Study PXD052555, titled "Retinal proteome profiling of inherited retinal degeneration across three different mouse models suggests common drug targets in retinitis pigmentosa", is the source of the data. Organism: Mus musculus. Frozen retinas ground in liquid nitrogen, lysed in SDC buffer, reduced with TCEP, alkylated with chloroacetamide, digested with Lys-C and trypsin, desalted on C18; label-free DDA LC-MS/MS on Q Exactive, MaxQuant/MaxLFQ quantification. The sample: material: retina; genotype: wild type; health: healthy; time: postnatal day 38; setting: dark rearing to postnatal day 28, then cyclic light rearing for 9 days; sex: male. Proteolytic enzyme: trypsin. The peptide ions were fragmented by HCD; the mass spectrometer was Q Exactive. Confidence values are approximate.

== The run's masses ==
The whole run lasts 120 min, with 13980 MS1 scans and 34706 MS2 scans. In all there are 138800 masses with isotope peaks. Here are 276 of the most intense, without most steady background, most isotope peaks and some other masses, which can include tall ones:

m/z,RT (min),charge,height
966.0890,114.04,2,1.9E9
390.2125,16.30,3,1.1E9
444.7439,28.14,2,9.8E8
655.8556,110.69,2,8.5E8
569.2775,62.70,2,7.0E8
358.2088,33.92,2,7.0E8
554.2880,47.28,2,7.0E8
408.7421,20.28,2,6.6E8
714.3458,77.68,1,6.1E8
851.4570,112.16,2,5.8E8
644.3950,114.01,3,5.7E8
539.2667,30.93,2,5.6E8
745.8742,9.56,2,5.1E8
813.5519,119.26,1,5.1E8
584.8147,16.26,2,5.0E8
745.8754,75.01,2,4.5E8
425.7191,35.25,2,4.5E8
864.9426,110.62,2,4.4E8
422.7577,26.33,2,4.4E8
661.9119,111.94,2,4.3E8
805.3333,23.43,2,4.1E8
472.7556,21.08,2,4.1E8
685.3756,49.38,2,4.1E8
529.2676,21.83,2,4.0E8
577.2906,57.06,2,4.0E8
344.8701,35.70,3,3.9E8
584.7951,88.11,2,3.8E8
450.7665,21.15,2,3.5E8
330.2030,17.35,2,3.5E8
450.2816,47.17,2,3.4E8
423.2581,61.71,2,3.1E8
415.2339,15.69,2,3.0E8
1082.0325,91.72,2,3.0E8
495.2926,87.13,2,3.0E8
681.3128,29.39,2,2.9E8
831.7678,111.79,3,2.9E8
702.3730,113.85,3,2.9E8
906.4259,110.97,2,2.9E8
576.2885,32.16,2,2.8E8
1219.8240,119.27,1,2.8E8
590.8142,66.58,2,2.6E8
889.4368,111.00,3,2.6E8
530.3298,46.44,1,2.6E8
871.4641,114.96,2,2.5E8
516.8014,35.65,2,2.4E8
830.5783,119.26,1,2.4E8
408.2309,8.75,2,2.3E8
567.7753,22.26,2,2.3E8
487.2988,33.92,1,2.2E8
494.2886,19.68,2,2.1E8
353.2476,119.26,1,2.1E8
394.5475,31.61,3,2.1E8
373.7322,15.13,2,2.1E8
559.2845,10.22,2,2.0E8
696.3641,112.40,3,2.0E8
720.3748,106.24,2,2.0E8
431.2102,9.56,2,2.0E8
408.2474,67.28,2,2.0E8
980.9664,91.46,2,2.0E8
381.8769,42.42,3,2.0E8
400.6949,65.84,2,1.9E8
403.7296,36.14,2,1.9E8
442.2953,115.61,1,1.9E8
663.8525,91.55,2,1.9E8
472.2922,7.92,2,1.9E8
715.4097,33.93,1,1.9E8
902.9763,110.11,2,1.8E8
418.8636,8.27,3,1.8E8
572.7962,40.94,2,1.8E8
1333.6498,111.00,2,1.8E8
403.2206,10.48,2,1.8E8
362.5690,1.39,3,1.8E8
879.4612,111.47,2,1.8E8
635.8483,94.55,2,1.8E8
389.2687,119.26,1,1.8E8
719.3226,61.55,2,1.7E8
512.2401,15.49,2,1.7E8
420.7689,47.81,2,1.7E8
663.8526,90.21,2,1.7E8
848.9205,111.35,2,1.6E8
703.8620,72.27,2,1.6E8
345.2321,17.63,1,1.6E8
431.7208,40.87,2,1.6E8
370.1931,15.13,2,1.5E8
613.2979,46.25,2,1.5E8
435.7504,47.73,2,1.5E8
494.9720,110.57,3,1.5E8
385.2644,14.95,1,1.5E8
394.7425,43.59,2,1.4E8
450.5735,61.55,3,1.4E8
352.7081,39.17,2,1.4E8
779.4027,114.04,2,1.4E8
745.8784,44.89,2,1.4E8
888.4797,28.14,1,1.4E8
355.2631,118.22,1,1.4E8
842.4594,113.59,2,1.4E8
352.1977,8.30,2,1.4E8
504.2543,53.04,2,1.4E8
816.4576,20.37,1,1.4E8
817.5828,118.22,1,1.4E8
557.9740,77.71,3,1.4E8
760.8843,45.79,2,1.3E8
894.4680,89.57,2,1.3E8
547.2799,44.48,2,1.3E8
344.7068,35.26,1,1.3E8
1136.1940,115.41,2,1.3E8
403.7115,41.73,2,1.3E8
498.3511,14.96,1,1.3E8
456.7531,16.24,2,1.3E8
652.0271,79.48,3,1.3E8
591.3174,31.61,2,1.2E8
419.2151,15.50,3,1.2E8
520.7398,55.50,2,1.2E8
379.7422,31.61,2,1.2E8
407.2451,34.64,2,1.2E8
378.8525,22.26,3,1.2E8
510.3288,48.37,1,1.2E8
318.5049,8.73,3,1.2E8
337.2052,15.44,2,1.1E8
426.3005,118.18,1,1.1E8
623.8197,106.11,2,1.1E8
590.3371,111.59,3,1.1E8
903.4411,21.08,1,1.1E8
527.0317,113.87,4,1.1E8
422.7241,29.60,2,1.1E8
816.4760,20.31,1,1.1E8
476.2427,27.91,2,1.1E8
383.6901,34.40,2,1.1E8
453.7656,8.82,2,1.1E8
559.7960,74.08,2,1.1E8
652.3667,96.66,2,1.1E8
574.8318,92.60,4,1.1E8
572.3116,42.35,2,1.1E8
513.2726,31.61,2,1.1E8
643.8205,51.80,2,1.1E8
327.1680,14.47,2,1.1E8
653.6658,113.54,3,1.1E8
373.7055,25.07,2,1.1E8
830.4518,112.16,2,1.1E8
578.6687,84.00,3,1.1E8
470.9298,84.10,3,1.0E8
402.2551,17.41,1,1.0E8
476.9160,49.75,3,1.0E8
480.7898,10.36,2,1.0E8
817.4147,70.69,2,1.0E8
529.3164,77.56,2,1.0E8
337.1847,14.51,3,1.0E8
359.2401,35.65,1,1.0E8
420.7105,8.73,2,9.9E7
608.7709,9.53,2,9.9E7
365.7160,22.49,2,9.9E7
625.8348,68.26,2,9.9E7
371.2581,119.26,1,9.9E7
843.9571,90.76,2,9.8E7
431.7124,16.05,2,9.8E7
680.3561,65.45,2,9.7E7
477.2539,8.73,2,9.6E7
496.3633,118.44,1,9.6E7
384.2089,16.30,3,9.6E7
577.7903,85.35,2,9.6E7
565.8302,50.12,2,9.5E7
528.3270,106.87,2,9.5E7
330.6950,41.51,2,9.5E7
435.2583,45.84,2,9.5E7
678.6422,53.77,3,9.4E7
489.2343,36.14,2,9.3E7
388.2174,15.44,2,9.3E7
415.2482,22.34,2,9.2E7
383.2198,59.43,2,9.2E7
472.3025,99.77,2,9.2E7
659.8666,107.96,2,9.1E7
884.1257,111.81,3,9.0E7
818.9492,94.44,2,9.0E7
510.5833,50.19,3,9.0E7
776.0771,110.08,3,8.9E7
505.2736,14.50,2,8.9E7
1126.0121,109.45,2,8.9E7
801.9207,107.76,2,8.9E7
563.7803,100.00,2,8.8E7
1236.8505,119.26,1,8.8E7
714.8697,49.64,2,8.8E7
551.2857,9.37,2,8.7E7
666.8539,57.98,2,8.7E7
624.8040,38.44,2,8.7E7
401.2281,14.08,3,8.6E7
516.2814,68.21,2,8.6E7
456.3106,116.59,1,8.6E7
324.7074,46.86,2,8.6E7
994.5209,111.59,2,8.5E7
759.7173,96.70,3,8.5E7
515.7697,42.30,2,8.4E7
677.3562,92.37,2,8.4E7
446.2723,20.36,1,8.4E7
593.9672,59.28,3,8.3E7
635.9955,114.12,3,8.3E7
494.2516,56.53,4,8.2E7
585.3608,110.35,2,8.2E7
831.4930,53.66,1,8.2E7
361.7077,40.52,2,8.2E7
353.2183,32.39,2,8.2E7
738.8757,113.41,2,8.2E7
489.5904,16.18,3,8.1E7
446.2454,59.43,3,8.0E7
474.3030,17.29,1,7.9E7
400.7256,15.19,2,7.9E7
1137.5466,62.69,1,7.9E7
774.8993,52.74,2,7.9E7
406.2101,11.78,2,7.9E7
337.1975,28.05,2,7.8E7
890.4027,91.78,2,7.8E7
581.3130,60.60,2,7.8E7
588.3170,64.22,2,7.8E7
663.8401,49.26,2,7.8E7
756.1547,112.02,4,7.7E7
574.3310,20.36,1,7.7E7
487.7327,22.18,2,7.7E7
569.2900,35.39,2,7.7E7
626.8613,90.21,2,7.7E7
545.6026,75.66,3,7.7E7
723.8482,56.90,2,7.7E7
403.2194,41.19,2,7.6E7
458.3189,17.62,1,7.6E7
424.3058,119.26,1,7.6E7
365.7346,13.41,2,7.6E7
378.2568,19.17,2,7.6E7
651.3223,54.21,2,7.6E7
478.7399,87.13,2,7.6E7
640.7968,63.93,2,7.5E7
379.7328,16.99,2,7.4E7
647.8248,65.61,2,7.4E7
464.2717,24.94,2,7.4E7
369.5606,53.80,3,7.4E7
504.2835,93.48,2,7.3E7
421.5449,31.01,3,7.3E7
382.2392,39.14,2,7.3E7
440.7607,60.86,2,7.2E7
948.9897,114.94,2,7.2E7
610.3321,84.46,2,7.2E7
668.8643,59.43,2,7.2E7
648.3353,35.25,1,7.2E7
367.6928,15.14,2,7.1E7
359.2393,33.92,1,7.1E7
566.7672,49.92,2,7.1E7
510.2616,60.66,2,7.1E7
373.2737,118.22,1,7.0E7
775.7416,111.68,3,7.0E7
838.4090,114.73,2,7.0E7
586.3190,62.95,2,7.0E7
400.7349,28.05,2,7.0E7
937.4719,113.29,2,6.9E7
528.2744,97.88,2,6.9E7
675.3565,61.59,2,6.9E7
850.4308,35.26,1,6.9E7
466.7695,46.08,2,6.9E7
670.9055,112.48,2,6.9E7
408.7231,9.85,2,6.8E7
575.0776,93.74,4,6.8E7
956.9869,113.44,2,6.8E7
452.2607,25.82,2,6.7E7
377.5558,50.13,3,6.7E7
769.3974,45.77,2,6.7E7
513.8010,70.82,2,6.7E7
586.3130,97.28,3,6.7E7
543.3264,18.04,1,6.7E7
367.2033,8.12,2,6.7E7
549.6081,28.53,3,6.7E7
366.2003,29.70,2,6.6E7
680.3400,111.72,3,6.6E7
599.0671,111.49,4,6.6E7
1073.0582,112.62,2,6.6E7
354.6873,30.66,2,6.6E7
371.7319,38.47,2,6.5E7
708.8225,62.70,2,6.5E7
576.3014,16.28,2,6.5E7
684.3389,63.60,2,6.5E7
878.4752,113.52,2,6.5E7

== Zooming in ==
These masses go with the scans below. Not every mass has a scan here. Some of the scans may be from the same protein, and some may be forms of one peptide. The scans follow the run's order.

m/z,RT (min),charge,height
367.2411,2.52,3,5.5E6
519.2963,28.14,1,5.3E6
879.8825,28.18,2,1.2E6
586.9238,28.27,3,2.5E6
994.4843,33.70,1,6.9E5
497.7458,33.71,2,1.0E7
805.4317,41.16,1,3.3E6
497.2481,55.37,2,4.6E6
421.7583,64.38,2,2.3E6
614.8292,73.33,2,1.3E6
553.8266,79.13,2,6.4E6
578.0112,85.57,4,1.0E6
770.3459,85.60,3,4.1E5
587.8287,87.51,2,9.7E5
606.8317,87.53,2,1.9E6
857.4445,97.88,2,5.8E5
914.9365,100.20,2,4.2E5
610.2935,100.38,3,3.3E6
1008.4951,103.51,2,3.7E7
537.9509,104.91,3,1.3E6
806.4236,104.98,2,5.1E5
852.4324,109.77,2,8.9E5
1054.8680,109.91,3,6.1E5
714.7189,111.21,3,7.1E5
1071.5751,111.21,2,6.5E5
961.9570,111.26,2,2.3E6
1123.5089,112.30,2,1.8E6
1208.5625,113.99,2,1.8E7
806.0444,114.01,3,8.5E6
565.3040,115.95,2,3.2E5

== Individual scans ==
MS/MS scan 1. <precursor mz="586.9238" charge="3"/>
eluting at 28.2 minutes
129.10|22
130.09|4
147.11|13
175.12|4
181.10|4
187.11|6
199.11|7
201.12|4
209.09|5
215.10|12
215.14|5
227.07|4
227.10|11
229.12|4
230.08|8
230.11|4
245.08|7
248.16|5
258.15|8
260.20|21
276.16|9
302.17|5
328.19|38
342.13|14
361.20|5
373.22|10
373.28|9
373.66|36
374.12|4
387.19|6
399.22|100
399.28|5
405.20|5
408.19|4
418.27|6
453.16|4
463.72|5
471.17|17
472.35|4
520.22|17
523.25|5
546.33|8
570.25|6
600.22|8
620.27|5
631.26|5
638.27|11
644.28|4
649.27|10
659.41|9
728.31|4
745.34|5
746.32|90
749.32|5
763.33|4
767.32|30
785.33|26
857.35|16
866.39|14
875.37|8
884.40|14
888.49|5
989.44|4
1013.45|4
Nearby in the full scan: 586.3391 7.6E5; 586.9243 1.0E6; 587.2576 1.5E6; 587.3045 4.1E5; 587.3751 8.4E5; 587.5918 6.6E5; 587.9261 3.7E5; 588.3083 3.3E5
Candidate peptides: {"EGKPEDEVEPEDEEK": "99%"}
Peak annotations: 746.32 (y6) | 373.66 (y6++) | 767.32 (b7-H2O) | 785.33 (b7) | 129.10 (y1-H2O) | 520.22 (y4) | 471.17 (int(PEDE)) | 857.35 (y7-H2O) | 342.13 (int(PED)) | 866.39 (b8-H2O) | 884.40 (b8) | 147.11 (y1) | 227.10 (int(PE)) | 638.27 (b6-H2O) | 649.27 (y5) | 276.16 (y2) | 875.37 (y7) | 258.15 (y2-H2O) | 600.22 (int(PEDEE)) | 245.08 (int(ED)) | 199.11 (int(PE-CO)) | 387.19 (y3-H2O) | 523.25 (b5-H2O) | 405.20 (y3) | 209.09 (int(PE-H2O)) | 620.27 (b11++) | 631.26 (y5-H2O) | 374.12 (int(EDE)) | 1013.45 (b9) | 130.09 (y1-NH3) | 229.12 (int(EV)) | 227.07 (int(ED-H2O)) | 201.12 (int(EV-CO)) | 728.31 (y6-H2O)

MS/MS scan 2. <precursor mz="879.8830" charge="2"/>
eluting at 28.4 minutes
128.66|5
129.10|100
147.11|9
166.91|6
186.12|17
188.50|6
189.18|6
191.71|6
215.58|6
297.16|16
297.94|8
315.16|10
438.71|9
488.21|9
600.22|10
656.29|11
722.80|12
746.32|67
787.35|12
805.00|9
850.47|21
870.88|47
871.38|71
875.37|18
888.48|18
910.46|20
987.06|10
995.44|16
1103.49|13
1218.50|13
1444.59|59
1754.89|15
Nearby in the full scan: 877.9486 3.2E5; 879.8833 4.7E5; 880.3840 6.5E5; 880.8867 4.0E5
The same neutral mass as scan 1, in a different charge state and at about the same time. The peaks in common include that scan's y1, y6 and y7.
Candidate peptides: {"EGKPEDEVEPEDEEK": "90%"}
Peak annotations: 129.10 (y1-H2O) | 871.38 (parent-NH3++) | 746.32 (y6) | 1444.59 (y12) | 870.88 (parent-H2O++) | 875.37 (y7) | 186.12 (int(GK)) | 297.16 (b3-H2O) | 995.44 (b9-H2O) | 1103.49 (y9) | 1218.50 (y10) | 722.80 (y12++) | 656.29 (b6) | 315.16 (b3) | 600.22 (int(PEDEE)) | 147.11 (y1)

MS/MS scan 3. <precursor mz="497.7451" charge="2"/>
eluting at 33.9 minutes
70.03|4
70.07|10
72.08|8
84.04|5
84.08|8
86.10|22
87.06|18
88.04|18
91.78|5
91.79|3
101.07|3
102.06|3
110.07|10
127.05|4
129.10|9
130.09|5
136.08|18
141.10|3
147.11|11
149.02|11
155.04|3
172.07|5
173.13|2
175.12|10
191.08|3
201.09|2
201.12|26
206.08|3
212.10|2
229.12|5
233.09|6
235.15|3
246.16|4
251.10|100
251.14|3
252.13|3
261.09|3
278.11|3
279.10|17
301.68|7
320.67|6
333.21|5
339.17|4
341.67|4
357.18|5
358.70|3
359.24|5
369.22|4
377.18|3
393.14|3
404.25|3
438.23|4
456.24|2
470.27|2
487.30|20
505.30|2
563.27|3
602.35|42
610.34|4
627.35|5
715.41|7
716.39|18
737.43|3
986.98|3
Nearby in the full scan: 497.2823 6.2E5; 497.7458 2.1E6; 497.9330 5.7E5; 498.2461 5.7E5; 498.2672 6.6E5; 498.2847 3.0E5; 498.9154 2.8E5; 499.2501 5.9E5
Candidate peptides: {"DYNPTASVK": "99%"}
Peak annotations: 251.10 (a2) | 602.35 (y6) | 136.08 (Imm-Y) | 88.04 (a1) | 87.06 (Imm-N) | 716.39 (y7) | 279.10 (b2) | 147.11 (y1) | 70.07 (Imm-P) | 129.10 (y1-H2O) | 72.08 (Imm-V) | 84.08 (Imm-K-NH3) | 301.68 (y6++) | 333.21 (y3) | 130.09 (y1-NH3) | 357.18 (int(PTAS)) | 358.70 (y7++) | 393.14 (b3) | 278.11 (int(YN)) | 404.25 (y4) | 261.09 (b2-H2O) | 212.10 (int(NP)) | 505.30 (y5) | 456.24 (int(PTASV))

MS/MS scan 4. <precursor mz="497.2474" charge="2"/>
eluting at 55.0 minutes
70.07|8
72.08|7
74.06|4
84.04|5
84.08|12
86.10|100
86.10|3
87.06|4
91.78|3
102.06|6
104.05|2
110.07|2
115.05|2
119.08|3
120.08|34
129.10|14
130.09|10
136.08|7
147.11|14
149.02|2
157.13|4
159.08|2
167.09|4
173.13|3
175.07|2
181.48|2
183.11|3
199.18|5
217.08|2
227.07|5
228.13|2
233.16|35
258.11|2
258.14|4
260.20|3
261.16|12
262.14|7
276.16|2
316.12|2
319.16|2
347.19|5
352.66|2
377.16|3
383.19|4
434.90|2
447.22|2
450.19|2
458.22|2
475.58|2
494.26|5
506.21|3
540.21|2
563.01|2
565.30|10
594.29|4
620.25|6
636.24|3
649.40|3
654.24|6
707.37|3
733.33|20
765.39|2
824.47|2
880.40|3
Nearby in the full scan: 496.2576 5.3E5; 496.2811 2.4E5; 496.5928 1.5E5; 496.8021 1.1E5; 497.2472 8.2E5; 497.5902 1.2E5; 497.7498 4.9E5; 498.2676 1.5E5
Candidate peptides: {"LFLNEDDK": "99%"}
Peak annotations: 86.10 (Imm-L/I) | 233.16 (a2) | 120.08 (Imm-F) | 733.33 (y6) | 129.10 (y1-H2O) | 147.11 (y1) | 261.16 (b2) | 84.08 (Imm-K-NH3) | 130.09 (y1-NH3) | 262.14 (y2) | 620.25 (y5) | 102.06 (Imm-E) | 84.04 (Imm-E-H2O) | 87.06 (Imm-N) | 880.40 (y7) | 377.16 (y3) | 506.21 (y4) | 228.13 (int(LN))

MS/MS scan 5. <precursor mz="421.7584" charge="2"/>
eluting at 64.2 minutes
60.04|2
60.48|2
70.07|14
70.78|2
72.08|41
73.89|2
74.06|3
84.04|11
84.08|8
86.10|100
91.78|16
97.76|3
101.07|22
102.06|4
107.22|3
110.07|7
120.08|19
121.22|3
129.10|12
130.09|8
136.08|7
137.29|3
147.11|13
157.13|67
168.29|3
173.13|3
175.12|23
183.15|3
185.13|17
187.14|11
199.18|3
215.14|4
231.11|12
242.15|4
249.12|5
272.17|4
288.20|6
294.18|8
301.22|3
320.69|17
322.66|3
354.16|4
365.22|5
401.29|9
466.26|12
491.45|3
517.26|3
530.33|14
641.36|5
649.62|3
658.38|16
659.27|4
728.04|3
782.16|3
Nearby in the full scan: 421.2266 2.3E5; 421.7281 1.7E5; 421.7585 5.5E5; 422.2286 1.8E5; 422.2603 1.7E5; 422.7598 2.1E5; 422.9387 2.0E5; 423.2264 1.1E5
Candidate peptides: {"ALQELLR": "98%"}
Peak annotations: 86.10 (Imm-L/I) | 157.13 (a2) | 175.12 (y1) | 101.07 (Imm-Q) | 185.13 (b2) | 320.69 (y5-H2O++) | 658.38 (y5) | 530.33 (y4) | 84.04 (Imm-E-H2O) | 401.29 (y3) | 288.20 (y2) | 641.36 (y5-NH3) | 242.15 (int(LQ)) | 102.06 (Imm-E)

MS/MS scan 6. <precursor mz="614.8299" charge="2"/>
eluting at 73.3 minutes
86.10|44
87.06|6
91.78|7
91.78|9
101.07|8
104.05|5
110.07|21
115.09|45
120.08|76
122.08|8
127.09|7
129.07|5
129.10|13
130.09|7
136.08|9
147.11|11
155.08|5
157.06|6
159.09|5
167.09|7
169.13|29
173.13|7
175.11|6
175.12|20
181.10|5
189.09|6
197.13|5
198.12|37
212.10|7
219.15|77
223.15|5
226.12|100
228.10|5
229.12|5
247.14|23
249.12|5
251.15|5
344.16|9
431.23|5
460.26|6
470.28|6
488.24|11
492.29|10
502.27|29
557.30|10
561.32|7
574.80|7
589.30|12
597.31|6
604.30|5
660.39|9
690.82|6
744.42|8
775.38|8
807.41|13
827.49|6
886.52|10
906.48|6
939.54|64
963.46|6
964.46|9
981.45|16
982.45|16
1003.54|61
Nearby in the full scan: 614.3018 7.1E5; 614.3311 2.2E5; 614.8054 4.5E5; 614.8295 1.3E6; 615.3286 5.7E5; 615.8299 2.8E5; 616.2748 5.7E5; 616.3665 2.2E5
Candidate peptides: {"PQPVM(ox)VTWVR": "99%"}
Peak annotations: 226.12 (b2) | 939.54 (y8-CH4SO) | 1003.54 (y8) | 198.12 (a2) | 502.27 (y8++) | 175.12 (y1) | 807.41 (y6) | 557.30 (y9-H2O++) | 660.39 (y5) | 344.16 (int(PVM(ox))) | 101.07 (Imm-Q) | 561.32 (y4) | 906.48 (y7) | 470.28 (y8-CH4SO++) | 460.26 (y3) | 159.09 (Imm-W) | 104.05 (Imm-M)

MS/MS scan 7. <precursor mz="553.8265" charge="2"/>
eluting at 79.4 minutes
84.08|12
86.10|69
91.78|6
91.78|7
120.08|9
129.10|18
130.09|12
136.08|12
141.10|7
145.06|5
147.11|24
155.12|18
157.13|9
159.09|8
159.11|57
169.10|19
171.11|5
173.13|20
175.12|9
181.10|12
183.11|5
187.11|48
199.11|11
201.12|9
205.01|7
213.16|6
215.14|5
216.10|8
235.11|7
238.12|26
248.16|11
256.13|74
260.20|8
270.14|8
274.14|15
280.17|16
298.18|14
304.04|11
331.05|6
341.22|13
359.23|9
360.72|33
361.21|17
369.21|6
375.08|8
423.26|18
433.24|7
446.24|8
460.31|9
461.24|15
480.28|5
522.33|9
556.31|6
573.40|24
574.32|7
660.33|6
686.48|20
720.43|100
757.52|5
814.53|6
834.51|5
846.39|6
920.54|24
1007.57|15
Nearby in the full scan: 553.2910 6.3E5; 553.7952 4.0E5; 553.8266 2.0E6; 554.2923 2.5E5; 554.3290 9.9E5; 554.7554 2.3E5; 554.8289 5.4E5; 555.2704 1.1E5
Candidate peptides: {"VSSLPTVYLK": "99%"}
Peak annotations: 720.43 (y6) | 256.13 (b3-H2O) | 86.10 (Imm-L/I) | 159.11 (a2) | 187.11 (b2) | 360.72 (y6++) | 920.54 (y8) | 147.11 (y1) | 173.13 (int(SL-CO)) | 169.10 (b2-H2O) | 423.26 (y3) | 129.10 (y1-H2O) | 280.17 (int(SLP-H2O)) | 1007.57 (y9) | 274.14 (b3) | 461.24 (int(PTVY)) | 298.18 (int(SLP)) | 130.09 (y1-NH3) | 84.08 (Imm-K-NH3) | 136.08 (Imm-Y) | 181.10 (int(PT-H2O)) | 199.11 (int(PT)) | 201.12 (int(SL)) | 522.33 (y4) | 260.20 (y2) | 574.32 (int(PTVYL)) | 369.21 (b4-H2O) | 171.11 (int(PT-CO)) | 183.11 (int(SL-H2O))

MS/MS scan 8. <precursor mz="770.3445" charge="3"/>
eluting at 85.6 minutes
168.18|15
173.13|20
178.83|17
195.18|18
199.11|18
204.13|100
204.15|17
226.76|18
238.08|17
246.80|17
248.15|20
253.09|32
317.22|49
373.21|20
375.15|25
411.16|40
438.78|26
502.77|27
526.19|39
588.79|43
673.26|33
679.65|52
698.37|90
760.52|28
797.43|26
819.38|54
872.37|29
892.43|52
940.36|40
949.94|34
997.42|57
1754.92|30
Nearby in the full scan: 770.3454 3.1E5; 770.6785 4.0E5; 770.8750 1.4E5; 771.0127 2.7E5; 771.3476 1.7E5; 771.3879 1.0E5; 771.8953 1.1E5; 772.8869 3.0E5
Candidate peptides: {"SGEHDFGAAFDGDGDRNMILGK": "90%"}
Peak annotations: 204.13 (y2) | 892.43 (y17++) | 317.22 (y3) | 940.36 (b18++) | 411.16 (b4) | 526.19 (b5) | 949.94 (y18++) | 673.26 (b6) | 872.37 (b9)

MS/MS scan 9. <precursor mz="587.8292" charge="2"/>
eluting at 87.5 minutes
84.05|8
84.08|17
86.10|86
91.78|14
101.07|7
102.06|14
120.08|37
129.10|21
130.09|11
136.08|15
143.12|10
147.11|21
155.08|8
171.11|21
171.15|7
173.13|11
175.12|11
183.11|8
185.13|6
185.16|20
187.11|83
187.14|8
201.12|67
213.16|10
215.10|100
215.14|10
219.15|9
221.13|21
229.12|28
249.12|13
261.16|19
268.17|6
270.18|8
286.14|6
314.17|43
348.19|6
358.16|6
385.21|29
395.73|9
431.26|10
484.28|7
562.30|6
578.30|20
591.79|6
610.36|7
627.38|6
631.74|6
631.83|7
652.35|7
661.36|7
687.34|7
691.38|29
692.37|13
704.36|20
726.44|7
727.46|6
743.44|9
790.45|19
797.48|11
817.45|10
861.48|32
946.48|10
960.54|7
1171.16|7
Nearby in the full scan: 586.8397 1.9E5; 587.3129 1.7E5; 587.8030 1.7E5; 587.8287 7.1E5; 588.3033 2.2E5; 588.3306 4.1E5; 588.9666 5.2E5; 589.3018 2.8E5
Candidate peptides: {"DVVAVIM(ox)AVNK": "99%"}
Peak annotations: 215.10 (b2) | 86.10 (Imm-L/I) | 187.11 (a2) | 314.17 (b3) | 861.48 (y8) | 691.38 (y6) | 385.21 (b4) | 147.11 (y1) | 129.10 (y1-H2O) | 171.11 (int(VA)) | 185.16 (int(VI-CO)) | 578.30 (y5) | 261.16 (y2) | 790.45 (y7) | 84.08 (Imm-K-NH3) | 130.09 (y1-NH3) | 143.12 (int(VA-CO)) | 213.16 (int(VI)) | 431.26 (y4) | 395.73 (y7++) | 270.18 (int(VVA)) | 960.54 (y9) | 484.28 (b5) | 627.38 (y6-CH4SO)

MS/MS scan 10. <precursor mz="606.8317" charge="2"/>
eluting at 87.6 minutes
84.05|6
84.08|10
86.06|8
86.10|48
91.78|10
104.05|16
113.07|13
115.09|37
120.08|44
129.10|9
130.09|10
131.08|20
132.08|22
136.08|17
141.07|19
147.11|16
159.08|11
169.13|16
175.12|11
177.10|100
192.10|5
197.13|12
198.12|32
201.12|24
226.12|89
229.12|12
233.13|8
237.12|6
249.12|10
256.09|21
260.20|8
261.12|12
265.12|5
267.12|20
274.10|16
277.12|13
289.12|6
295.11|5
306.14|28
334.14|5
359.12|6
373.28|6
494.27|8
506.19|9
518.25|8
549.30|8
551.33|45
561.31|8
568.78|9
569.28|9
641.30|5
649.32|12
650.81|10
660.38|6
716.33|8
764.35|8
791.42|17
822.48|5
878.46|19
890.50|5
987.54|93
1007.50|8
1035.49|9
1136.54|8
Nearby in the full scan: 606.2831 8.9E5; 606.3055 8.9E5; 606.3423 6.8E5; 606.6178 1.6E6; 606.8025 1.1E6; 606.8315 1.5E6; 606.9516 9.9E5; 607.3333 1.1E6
Relative to scan 6, this peptide measures about 16.00 Da lighter. Recurring here: that scan's b2, y1, y4 and y5. Shifted by that mass, divided by the ion's charge: scan 6's y6 to 791.42, y7 to 890.50, y8 to 987.54, y8++ to 494.27.
Candidate peptides: {"PQPVMVTWVR": "99%"}
Peak annotations: 987.54 (y8) | 226.12 (b2) | 198.12 (a2) | 306.14 (b3-NH3) | 791.42 (y6) | 104.05 (Imm-M) | 175.12 (y1) | 561.31 (y4) | 494.27 (y8++) | 549.30 (y9-H2O++) | 84.05 (Imm-Q-NH3) | 660.38 (y5) | 890.50 (y7)

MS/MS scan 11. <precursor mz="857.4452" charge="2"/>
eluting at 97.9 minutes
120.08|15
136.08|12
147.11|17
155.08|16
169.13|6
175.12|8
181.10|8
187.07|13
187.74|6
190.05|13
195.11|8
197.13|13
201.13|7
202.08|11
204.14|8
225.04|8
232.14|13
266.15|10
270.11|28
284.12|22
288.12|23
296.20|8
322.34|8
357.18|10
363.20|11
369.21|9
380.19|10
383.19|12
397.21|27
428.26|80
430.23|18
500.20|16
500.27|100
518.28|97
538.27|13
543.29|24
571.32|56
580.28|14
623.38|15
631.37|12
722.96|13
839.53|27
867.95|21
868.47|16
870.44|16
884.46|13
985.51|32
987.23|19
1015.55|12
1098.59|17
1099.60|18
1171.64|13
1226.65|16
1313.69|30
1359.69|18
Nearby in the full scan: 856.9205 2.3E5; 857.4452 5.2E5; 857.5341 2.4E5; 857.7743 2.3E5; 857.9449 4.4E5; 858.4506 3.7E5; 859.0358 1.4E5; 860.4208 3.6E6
Candidate peptides: {"DATLSQITNNIDPVGR": "99%"}
Peak annotations: 428.26 (y4) | 985.51 (y9) | 1313.69 (y12) | 270.11 (b3-H2O) | 543.29 (y5) | 288.12 (b3) | 430.23 (int(TLSQ)) | 1099.60 (y10 M+1) | 1098.59 (y10) | 1226.65 (y11) | 884.46 (y8) | 187.07 (b2) | 232.14 (y2) | 383.19 (b4-H2O) | 175.12 (y1)

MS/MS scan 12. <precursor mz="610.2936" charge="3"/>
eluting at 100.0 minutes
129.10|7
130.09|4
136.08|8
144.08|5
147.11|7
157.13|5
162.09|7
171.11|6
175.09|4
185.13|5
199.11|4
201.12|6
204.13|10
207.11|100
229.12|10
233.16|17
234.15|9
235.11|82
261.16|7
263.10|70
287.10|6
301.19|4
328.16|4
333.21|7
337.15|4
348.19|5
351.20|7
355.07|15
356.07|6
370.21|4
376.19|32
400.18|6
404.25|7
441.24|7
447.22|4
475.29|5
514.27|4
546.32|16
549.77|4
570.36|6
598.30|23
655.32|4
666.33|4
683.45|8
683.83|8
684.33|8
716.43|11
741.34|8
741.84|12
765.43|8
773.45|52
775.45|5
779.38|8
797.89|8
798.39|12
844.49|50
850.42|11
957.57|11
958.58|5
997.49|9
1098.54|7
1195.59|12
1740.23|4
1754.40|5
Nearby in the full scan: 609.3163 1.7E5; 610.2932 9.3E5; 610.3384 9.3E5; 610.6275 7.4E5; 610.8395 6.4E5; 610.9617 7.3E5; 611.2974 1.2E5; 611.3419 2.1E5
Candidate peptides: {"SFLDGNPTFAHQYFGK": "99%"}
Peak annotations: 207.11 (a2) | 235.11 (b2) | 598.30 (y10++) | 233.16 (int(FL-CO)) | 1195.59 (y10) | 798.39 (y14++ M+1) | 741.84 (y13++ M+1) | 850.42 (y7) | 204.13 (y2) | 229.12 (int(LD)) | 997.49 (y8) | 741.34 (y13++) | 779.38 (y6) | 684.33 (y12++ M+1) | 683.83 (y12++) | 797.89 (y14++) | 136.08 (Imm-Y) | 147.11 (y1) | 261.16 (int(FL)) | 1098.54 (y9) | 129.10 (y1-H2O) | 351.20 (y3) | 400.18 (int(LDGN)) | 201.12 (int(LD-CO)) | 287.10 (int(DGN)) | 171.11 (int(PT-CO)) | 348.19 (b3) | 655.32 (y11++) | 514.27 (y4) | 549.77 (y9++) | 199.11 (int(PT)) | 130.09 (y1-NH3)
Likely co-fragmented peptide: DFLAGGIAAAVSK/2 at m/z 610.34, with 234.15 (y2) | 263.10 (b2) | 333.21 (y3) | 376.19 (b3) | 404.25 (y4) | 447.22 (b4) | 475.29 (y5) | 546.32 (y6) | 716.43 (y8) | 773.45 (y9) | 844.49 (y10) | 957.57 (y11)

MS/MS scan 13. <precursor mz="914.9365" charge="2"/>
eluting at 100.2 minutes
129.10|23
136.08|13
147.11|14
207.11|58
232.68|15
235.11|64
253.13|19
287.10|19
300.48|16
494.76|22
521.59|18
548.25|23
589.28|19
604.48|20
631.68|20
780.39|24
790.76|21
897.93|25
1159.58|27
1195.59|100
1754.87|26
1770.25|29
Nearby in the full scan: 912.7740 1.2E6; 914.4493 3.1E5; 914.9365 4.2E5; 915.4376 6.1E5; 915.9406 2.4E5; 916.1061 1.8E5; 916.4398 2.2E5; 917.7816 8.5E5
Same neutral mass as scan 12, in a different charge state and at about the same time. The peaks in common include scan 12's b2, y1 and y10.
Candidate peptides: {"SFLDGNPTFAHQYFGK": "60%", "another sequence or form": "40%"}
Peak annotations: 1195.59 (y10) | 235.11 (b2) | 207.11 (a2) | 129.10 (y1-H2O) | 287.10 (int(DGN)) | 147.11 (y1) | 136.08 (Imm-Y)

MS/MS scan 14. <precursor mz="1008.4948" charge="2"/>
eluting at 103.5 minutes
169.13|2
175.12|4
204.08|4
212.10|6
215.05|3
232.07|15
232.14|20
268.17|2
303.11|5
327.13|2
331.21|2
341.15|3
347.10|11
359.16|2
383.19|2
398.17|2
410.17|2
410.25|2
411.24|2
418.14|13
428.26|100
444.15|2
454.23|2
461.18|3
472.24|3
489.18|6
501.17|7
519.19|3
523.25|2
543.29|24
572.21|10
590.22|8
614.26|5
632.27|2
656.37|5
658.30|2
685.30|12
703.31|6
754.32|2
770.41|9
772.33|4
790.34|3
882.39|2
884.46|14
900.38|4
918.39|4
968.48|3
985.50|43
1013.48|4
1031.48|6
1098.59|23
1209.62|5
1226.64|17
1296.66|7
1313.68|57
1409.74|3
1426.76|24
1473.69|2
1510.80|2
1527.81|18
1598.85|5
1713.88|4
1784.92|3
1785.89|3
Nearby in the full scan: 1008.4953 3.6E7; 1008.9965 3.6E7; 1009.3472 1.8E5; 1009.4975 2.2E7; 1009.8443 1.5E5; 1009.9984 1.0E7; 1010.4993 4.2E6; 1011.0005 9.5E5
Compared with scan 11, the neutral mass is about 302.10 Da heavier. Shared peaks include scan 11's y2, y4, y5, y8, y9, y10, y11 and y12. Moved by the same mass: that scan's b2 to 489.18 (b5 here), b3 to 590.22 (b6 here).
Candidate peptides: {"AC(cam)ADATLSQITNNIDPVGR": "99%"}
Peak annotations: 428.26 (y4) | 1313.68 (y12) | 985.50 (y9) | 543.29 (y5) | 1426.76 (y13) | 1098.59 (y10) | 232.14 (y2) | 1527.81 (y14) | 1226.64 (y11) | 232.07 (b2) | 884.46 (y8) | 418.14 (b4) | 685.30 (b7-H2O) | 347.10 (int(C(cam)AD)) | 572.21 (b6-H2O) | 770.41 (y7) | 590.22 (b6) | 1296.66 (y12-NH3) | 703.31 (b7) | 489.18 (b5) | 1031.48 (b10) | 656.37 (y6) | 303.11 (b3) | 1209.62 (y11-NH3) | 1598.85 (y15) | 900.38 (b9-H2O) | 1713.88 (y16) | 772.33 (b8-H2O) | 918.39 (b9) | 175.12 (y1) | 1013.48 (b10-H2O) | 204.08 (a2) | 1784.92 (y17) | 461.18 (a5) | 1409.74 (y13-NH3) | 790.34 (b8) | 968.48 (y9-NH3) | 410.25 (y4-H2O) | 1473.69 (b14) | 1510.80 (y14-NH3) | 331.21 (y3) | 411.24 (y4-NH3) | 359.16 (int(ADAT))

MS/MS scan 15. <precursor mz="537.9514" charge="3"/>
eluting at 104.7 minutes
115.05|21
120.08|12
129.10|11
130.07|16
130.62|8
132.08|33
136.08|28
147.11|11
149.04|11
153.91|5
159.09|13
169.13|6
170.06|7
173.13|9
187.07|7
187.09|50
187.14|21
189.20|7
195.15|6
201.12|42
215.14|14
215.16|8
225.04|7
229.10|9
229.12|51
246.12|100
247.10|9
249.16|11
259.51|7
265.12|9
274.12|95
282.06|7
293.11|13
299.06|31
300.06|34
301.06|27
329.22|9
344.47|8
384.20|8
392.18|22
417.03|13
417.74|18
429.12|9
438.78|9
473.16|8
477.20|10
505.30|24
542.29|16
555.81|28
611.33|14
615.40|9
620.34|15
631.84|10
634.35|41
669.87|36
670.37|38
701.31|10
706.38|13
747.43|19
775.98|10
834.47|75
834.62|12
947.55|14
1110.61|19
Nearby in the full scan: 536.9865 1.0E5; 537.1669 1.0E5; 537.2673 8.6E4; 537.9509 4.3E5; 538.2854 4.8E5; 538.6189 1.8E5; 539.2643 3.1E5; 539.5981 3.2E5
Candidate peptides: {"SWVEYLSLETTRK": "99%"}
Peak annotations: 246.12 (a2) | 274.12 (b2) | 834.47 (y7) | 229.12 (int(VE)) | 201.12 (int(LS)) | 634.35 (y5) | 670.37 (y11++ M+1) | 669.87 (y11++) | 555.81 (y9++) | 136.08 (Imm-Y) | 505.30 (y4) | 392.18 (int(VEY)) | 1110.61 (y9) | 747.43 (y6) | 417.74 (y7++) | 620.34 (y10++) | 947.55 (y8) | 611.33 (y10-H2O++) | 159.09 (Imm-W) | 293.11 (int(EY)) | 147.11 (y1) | 129.10 (y1-H2O) | 265.12 (int(EY-CO)) | 173.13 (int(LS-CO))

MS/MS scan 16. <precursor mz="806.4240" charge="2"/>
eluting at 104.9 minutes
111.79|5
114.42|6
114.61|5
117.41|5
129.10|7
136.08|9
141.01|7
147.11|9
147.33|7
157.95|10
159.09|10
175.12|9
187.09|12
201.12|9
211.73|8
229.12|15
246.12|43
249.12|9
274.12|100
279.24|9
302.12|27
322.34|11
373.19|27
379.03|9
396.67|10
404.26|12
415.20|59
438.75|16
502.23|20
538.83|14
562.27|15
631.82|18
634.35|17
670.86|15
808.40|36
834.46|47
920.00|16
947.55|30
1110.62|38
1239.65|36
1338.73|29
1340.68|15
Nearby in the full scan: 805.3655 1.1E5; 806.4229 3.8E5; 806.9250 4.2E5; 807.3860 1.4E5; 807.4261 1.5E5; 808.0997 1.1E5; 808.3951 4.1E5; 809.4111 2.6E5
The same neutral mass as scan 15, at another charge and at about the same time. Shared peaks include scan 15's b2, y1, y5, y7, y8 and y9.
Candidate peptides: {"SWVEYLSLETTRK": "99%"}
Peak annotations: 274.12 (b2) | 415.20 (int(WVE)) | 834.46 (y7) | 246.12 (a2) | 1110.62 (y9) | 1239.65 (y10) | 947.55 (y8) | 1338.73 (y11) | 373.19 (b3) | 502.23 (b4) | 634.35 (y5) | 229.12 (int(VE)) | 404.26 (y3) | 159.09 (Imm-W) | 201.12 (int(LS)) | 136.08 (Imm-Y) | 147.11 (y1) | 129.10 (y1-H2O)

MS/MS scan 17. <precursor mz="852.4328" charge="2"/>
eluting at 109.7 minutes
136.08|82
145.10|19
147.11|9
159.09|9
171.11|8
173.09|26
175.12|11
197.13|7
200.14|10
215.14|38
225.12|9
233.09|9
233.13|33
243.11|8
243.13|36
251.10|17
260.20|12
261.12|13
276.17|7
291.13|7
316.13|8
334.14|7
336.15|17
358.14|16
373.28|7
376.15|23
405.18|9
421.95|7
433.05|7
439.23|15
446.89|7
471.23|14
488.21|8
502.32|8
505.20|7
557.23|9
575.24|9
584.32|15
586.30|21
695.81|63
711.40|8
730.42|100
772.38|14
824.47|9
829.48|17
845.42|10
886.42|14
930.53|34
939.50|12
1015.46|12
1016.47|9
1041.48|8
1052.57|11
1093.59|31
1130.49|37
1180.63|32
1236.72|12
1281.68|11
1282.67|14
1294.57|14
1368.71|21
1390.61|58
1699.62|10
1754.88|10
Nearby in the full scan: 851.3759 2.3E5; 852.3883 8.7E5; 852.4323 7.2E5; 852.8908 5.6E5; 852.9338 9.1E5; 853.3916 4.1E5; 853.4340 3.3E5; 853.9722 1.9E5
Candidate peptides: {"TAYSTSYTVPMELLK": "99%"}
Peak annotations: 730.42 (y6) | 136.08 (Imm-Y) | 930.53 (y8) | 1180.63 (y10) | 1093.59 (y9) | 173.09 (b2) | 1368.71 (y12) | 145.10 (a2) | 336.15 (b3) | 829.48 (y7) | 358.14 (int(PME)) | 471.23 (int(PMEL)) | 260.20 (y2) | 1281.68 (y11) | 405.18 (b4-H2O) | 147.11 (y1) | 502.32 (y4) | 373.28 (y3)
Likely co-fragmented peptide: ELAPYDENWFYTR/2 at m/z 852.39, with 175.12 (y1) | 243.13 (b2) | 276.17 (y2) | 439.23 (y3) | 586.30 (y4) | 772.38 (y5) | 886.42 (y6) | 1130.49 (y8) | 1390.61 (y10)

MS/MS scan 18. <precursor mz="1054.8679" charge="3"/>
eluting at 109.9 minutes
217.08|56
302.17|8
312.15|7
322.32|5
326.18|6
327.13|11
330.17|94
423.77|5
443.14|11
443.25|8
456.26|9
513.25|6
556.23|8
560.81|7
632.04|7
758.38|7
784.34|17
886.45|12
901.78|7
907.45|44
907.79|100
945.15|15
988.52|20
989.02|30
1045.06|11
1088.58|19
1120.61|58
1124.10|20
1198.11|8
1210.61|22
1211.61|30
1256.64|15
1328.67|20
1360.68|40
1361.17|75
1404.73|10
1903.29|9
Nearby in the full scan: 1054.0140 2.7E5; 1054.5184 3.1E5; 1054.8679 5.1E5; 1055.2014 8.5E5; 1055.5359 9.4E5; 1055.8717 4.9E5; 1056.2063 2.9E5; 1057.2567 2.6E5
Candidate peptides: {"SELLPNDM(ox)ASLGTTALQFHPAGPLQTPSPR": "90%"}
Peak annotations: 330.17 (b3) | 1361.17 (y26++ M+1) | 1120.61 (y11) | 217.08 (b2) | 1360.68 (y26++) | 989.02 (y19++ M+1) | 988.52 (y19++) | 1328.67 (y26-CH4SO++) | 1124.10 (y22++) | 1088.58 (y21++) | 945.15 (y27+++) | 327.13 (int(PND)) | 1045.06 (y20++) | 1404.73 (y13) | 456.26 (y4) | 443.25 (b4) | 302.17 (a3) | 560.81 (y11++) | 312.15 (b3-H2O) | 758.38 (y14-NH3++)

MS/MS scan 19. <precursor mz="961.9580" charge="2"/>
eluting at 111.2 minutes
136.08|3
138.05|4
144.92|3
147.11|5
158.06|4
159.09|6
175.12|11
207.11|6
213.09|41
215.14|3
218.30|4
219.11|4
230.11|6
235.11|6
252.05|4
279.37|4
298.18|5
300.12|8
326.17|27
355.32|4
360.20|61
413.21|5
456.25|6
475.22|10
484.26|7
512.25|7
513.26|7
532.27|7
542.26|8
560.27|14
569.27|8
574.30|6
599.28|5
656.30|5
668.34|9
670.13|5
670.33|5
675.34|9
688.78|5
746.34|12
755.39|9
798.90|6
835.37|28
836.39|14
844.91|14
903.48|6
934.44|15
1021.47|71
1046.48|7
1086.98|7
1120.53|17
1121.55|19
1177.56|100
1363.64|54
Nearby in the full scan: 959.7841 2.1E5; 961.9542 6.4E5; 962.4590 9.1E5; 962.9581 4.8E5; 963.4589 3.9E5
Candidate peptides: {"FSPDLWGVSVC(cam)TVDGQR": "99%"}
Peak annotations: 1177.56 (y11) | 1021.47 (y9) | 360.20 (y3) | 1363.64 (y12) | 213.09 (int(PD)) | 835.37 (y7) | 326.17 (int(PDL)) | 1120.53 (y10) | 934.44 (y8) | 844.91 (y15++) | 836.39 (y15-NH3++) | 560.27 (b5) | 746.34 (b6) | 175.12 (y1) | 475.22 (y4) | 675.34 (y6) | 668.34 (int(PDLWGV)) | 569.27 (int(PDLWG)) | 542.26 (b5-H2O) | 300.12 (int(SPD)) | 532.27 (a5) | 512.25 (int(PDLW)) | 159.09 (Imm-W) | 235.11 (b2) | 574.30 (y5) | 207.11 (a2)

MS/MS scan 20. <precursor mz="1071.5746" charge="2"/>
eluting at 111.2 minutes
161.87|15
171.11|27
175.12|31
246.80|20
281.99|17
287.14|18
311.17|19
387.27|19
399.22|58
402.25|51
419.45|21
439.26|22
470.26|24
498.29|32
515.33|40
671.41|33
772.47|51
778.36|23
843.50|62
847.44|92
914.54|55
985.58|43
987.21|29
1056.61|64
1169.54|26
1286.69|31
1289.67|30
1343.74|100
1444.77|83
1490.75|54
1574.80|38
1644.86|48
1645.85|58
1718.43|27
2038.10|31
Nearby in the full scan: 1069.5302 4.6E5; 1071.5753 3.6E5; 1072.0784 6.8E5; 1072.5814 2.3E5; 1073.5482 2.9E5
Candidate peptides: {"AVLDVAETGTEAAAATGVIGGIR": "99%"}
Peak annotations: 1343.74 (y15) | 1444.77 (y16) | 1056.61 (y12) | 843.50 (y9) | 399.22 (b4) | 1645.85 (y18 M+1) | 914.54 (y10) | 772.47 (y8) | 402.25 (y4) | 1644.86 (y18) | 985.58 (y11) | 515.33 (y5) | 671.41 (y7) | 498.29 (b5) | 1286.69 (y14) | 175.12 (y1) | 171.11 (b2)

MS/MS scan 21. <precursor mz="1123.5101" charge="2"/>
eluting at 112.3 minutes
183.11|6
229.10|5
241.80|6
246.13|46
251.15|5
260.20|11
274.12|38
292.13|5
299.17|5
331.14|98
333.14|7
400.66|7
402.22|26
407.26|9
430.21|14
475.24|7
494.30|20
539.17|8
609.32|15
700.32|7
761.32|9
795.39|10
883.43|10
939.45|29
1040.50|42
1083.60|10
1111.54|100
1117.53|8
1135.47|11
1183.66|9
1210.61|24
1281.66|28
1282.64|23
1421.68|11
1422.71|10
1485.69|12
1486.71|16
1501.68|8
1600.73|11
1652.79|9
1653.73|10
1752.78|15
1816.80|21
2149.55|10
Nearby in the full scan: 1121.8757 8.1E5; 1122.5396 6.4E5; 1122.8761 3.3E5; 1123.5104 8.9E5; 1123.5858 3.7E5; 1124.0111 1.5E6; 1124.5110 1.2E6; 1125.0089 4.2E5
Candidate peptides: {"C(cam)LGVTDDGM(ox)AVATGSWDSFLK": "99%"}
Peak annotations: 1111.54 (y10) | 331.14 (b3) | 246.13 (a2) | 1040.50 (y9) | 274.12 (b2) | 939.45 (y8) | 1281.66 (y12) | 402.22 (a4) | 1210.61 (y11) | 1816.80 (y17) | 494.30 (y4) | 609.32 (y5) | 430.21 (b4) | 1485.69 (y14) | 1600.73 (y15) | 260.20 (y2) | 1135.47 (b11) | 795.39 (y6) | 761.32 (b7) | 407.26 (y3)

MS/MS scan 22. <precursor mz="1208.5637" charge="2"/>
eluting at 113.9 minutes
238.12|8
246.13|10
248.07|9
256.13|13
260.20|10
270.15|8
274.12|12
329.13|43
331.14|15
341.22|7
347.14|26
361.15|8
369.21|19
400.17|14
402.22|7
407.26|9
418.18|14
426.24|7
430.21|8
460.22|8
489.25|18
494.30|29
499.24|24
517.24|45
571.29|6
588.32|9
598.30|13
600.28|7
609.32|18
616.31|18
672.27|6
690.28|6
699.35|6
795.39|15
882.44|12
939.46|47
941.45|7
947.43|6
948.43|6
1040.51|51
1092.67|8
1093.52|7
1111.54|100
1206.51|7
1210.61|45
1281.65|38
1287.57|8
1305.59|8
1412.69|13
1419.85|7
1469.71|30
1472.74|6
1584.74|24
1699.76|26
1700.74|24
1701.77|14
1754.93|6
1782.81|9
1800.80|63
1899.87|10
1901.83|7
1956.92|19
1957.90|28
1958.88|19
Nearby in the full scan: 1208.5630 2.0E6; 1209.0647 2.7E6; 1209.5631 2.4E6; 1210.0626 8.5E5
Against scan 21, the neutral mass is about 170.11 Da heavier. Shared peaks include that scan's y3, y4, y5, y8, y9, y10, y11 and y12. Shifted by that mass: that scan's b11 to 1305.59 (b13 here).
Candidate peptides: {"VSC(cam)LGVTDDGMAVATGSWDSFLK": "99%"}
Peak annotations: 1111.54 (y10) | 1800.80 (y17) | 1040.51 (y9) | 939.46 (y8) | 517.24 (b5) | 1210.61 (y11) | 329.13 (b3-H2O) | 1281.65 (y12) | 1469.71 (y14) | 494.30 (y4) | 347.14 (b3) | 1699.76 (y16) | 499.24 (b5-H2O) | 1584.74 (y15) | 616.31 (b6) | 609.32 (y5) | 489.25 (a5) | 331.14 (int(C(cam)LG)) | 1412.69 (y13) | 598.30 (b6-H2O) | 274.12 (int(C(cam)L)) | 882.44 (y7) | 1899.87 (y18) | 260.20 (y2) | 246.13 (int(C(cam)L-CO)) | 588.32 (a6) | 1782.81 (y17-H2O) | 248.07 (int(SC(cam))) | 407.26 (y3) | 430.21 (int(C(cam)LGV)) | 361.15 (int(SC(cam)L)) | 460.22 (b4) | 1287.57 (b13-H2O) | 1305.59 (b13) | 1206.51 (b12) | 1093.52 (y10-H2O) | 941.45 (y18-H2O++) | 699.35 (b7-H2O)

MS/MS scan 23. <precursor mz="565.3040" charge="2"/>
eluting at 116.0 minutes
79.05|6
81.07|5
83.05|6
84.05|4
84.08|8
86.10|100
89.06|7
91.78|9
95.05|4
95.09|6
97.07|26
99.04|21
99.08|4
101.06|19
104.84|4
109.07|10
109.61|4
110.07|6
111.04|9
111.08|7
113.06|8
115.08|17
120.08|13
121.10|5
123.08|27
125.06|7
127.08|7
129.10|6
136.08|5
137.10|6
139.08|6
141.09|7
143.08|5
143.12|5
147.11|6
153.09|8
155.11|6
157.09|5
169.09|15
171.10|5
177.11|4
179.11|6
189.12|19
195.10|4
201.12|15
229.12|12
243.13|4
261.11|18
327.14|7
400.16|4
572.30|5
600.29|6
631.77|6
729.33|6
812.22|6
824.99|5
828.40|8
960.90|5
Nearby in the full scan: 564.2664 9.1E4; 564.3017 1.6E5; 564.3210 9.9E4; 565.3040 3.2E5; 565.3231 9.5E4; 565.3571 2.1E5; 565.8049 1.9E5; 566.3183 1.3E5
Candidate peptides: {"DLEELEVILG": "99%"}
Peak annotations: 86.10 (Imm-L/I) | 189.12 (y2) | 201.12 (a2) | 229.12 (b2) | 828.40 (b7) | 729.33 (b6) | 600.29 (b5) | 572.30 (a5) | 84.05 (Imm-E-H2O)

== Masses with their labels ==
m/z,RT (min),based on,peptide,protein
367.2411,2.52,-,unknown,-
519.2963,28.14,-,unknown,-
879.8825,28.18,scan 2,EGKPEDEVEPEDEEK,Tceal3
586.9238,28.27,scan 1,EGKPEDEVEPEDEEK,Tceal3
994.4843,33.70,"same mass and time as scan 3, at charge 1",DYNPTASVK,Hk1
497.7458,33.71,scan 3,DYNPTASVK,Hk1
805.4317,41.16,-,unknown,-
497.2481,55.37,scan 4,LFLNEDDK,Gls
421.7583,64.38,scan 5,ALQELLR,Mpp2 (or a close relative)
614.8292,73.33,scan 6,PQPVM(ox)VTWVR,Cadm1
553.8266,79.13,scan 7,VSSLPTVYLK,Ctsd
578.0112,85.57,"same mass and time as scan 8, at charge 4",SGEHDFGAAFDGDGDRNMILGK,Pgm1
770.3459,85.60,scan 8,SGEHDFGAAFDGDGDRNMILGK,Pgm1
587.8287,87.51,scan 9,DVVAVIM(ox)AVNK,Pde6b
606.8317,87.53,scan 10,PQPVMVTWVR,Cadm1
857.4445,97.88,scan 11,DATLSQITNNIDPVGR,Gnb1
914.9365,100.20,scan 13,SFLDGNPTFAHQYFGK (uncertain),"Pde6b, if the peptide is right"
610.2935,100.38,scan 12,SFLDGNPTFAHQYFGK,Pde6b
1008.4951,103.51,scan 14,AC(cam)ADATLSQITNNIDPVGR,Gnb1
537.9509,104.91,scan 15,SWVEYLSLETTRK,Pde6b
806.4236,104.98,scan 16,SWVEYLSLETTRK,Pde6b
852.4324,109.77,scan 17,TAYSTSYTVPMELLK,Ctbp2
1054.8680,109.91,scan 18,SELLPNDM(ox)ASLGTTALQFHPAGPLQTPSPR,Ctbp2
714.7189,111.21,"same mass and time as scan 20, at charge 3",AVLDVAETGTEAAAATGVIGGIR,Serpina3k
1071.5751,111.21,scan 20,AVLDVAETGTEAAAATGVIGGIR,Serpina3k
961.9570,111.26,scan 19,FSPDLWGVSVC(cam)TVDGQR,Gls
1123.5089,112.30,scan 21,C(cam)LGVTDDGM(ox)AVATGSWDSFLK,Gnb1 (or a close relative)
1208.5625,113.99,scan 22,VSC(cam)LGVTDDGMAVATGSWDSFLK,Gnb1 (or a close relative)
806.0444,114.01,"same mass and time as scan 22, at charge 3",VSC(cam)LGVTDDGMAVATGSWDSFLK,Gnb1 (or a close relative)
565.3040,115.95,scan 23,DLEELEVILG,Rmdn3

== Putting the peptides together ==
- Scans 4 and 19: 2 peptides of Glutaminase kidney isoform, mitochondrial (Gls, D3Z7P3). These scans cover residues 261-277 and 326-333 of its 674 residues.
- Scans 9, 12, 15 and 16: 3 peptides of Rod cGMP-specific 3',5'-cyclic phosphodiesterase subunit beta (Pde6b, P23440). These scans cover residues 10-25, 185-195 and 694-706 of its 856 residues. Scan 13 may belong here too.
- Scans 11, 14, 21 and 22: 4 peptides of Guanine nucleotide-binding protein G(I)/G(S)/G(T) subunit beta-1 (Gnb1, P62874). These scans cover residues 24-42 and 315-337 of its 340 residues. 2 of the peptides could also come from a close relative.
- Scans 17 and 18: 2 peptides of Isoform 2 of C-terminal-binding protein 2 (Ctbp2, P56546-2). These scans cover residues 370-399 and 480-494 of its 988 residues.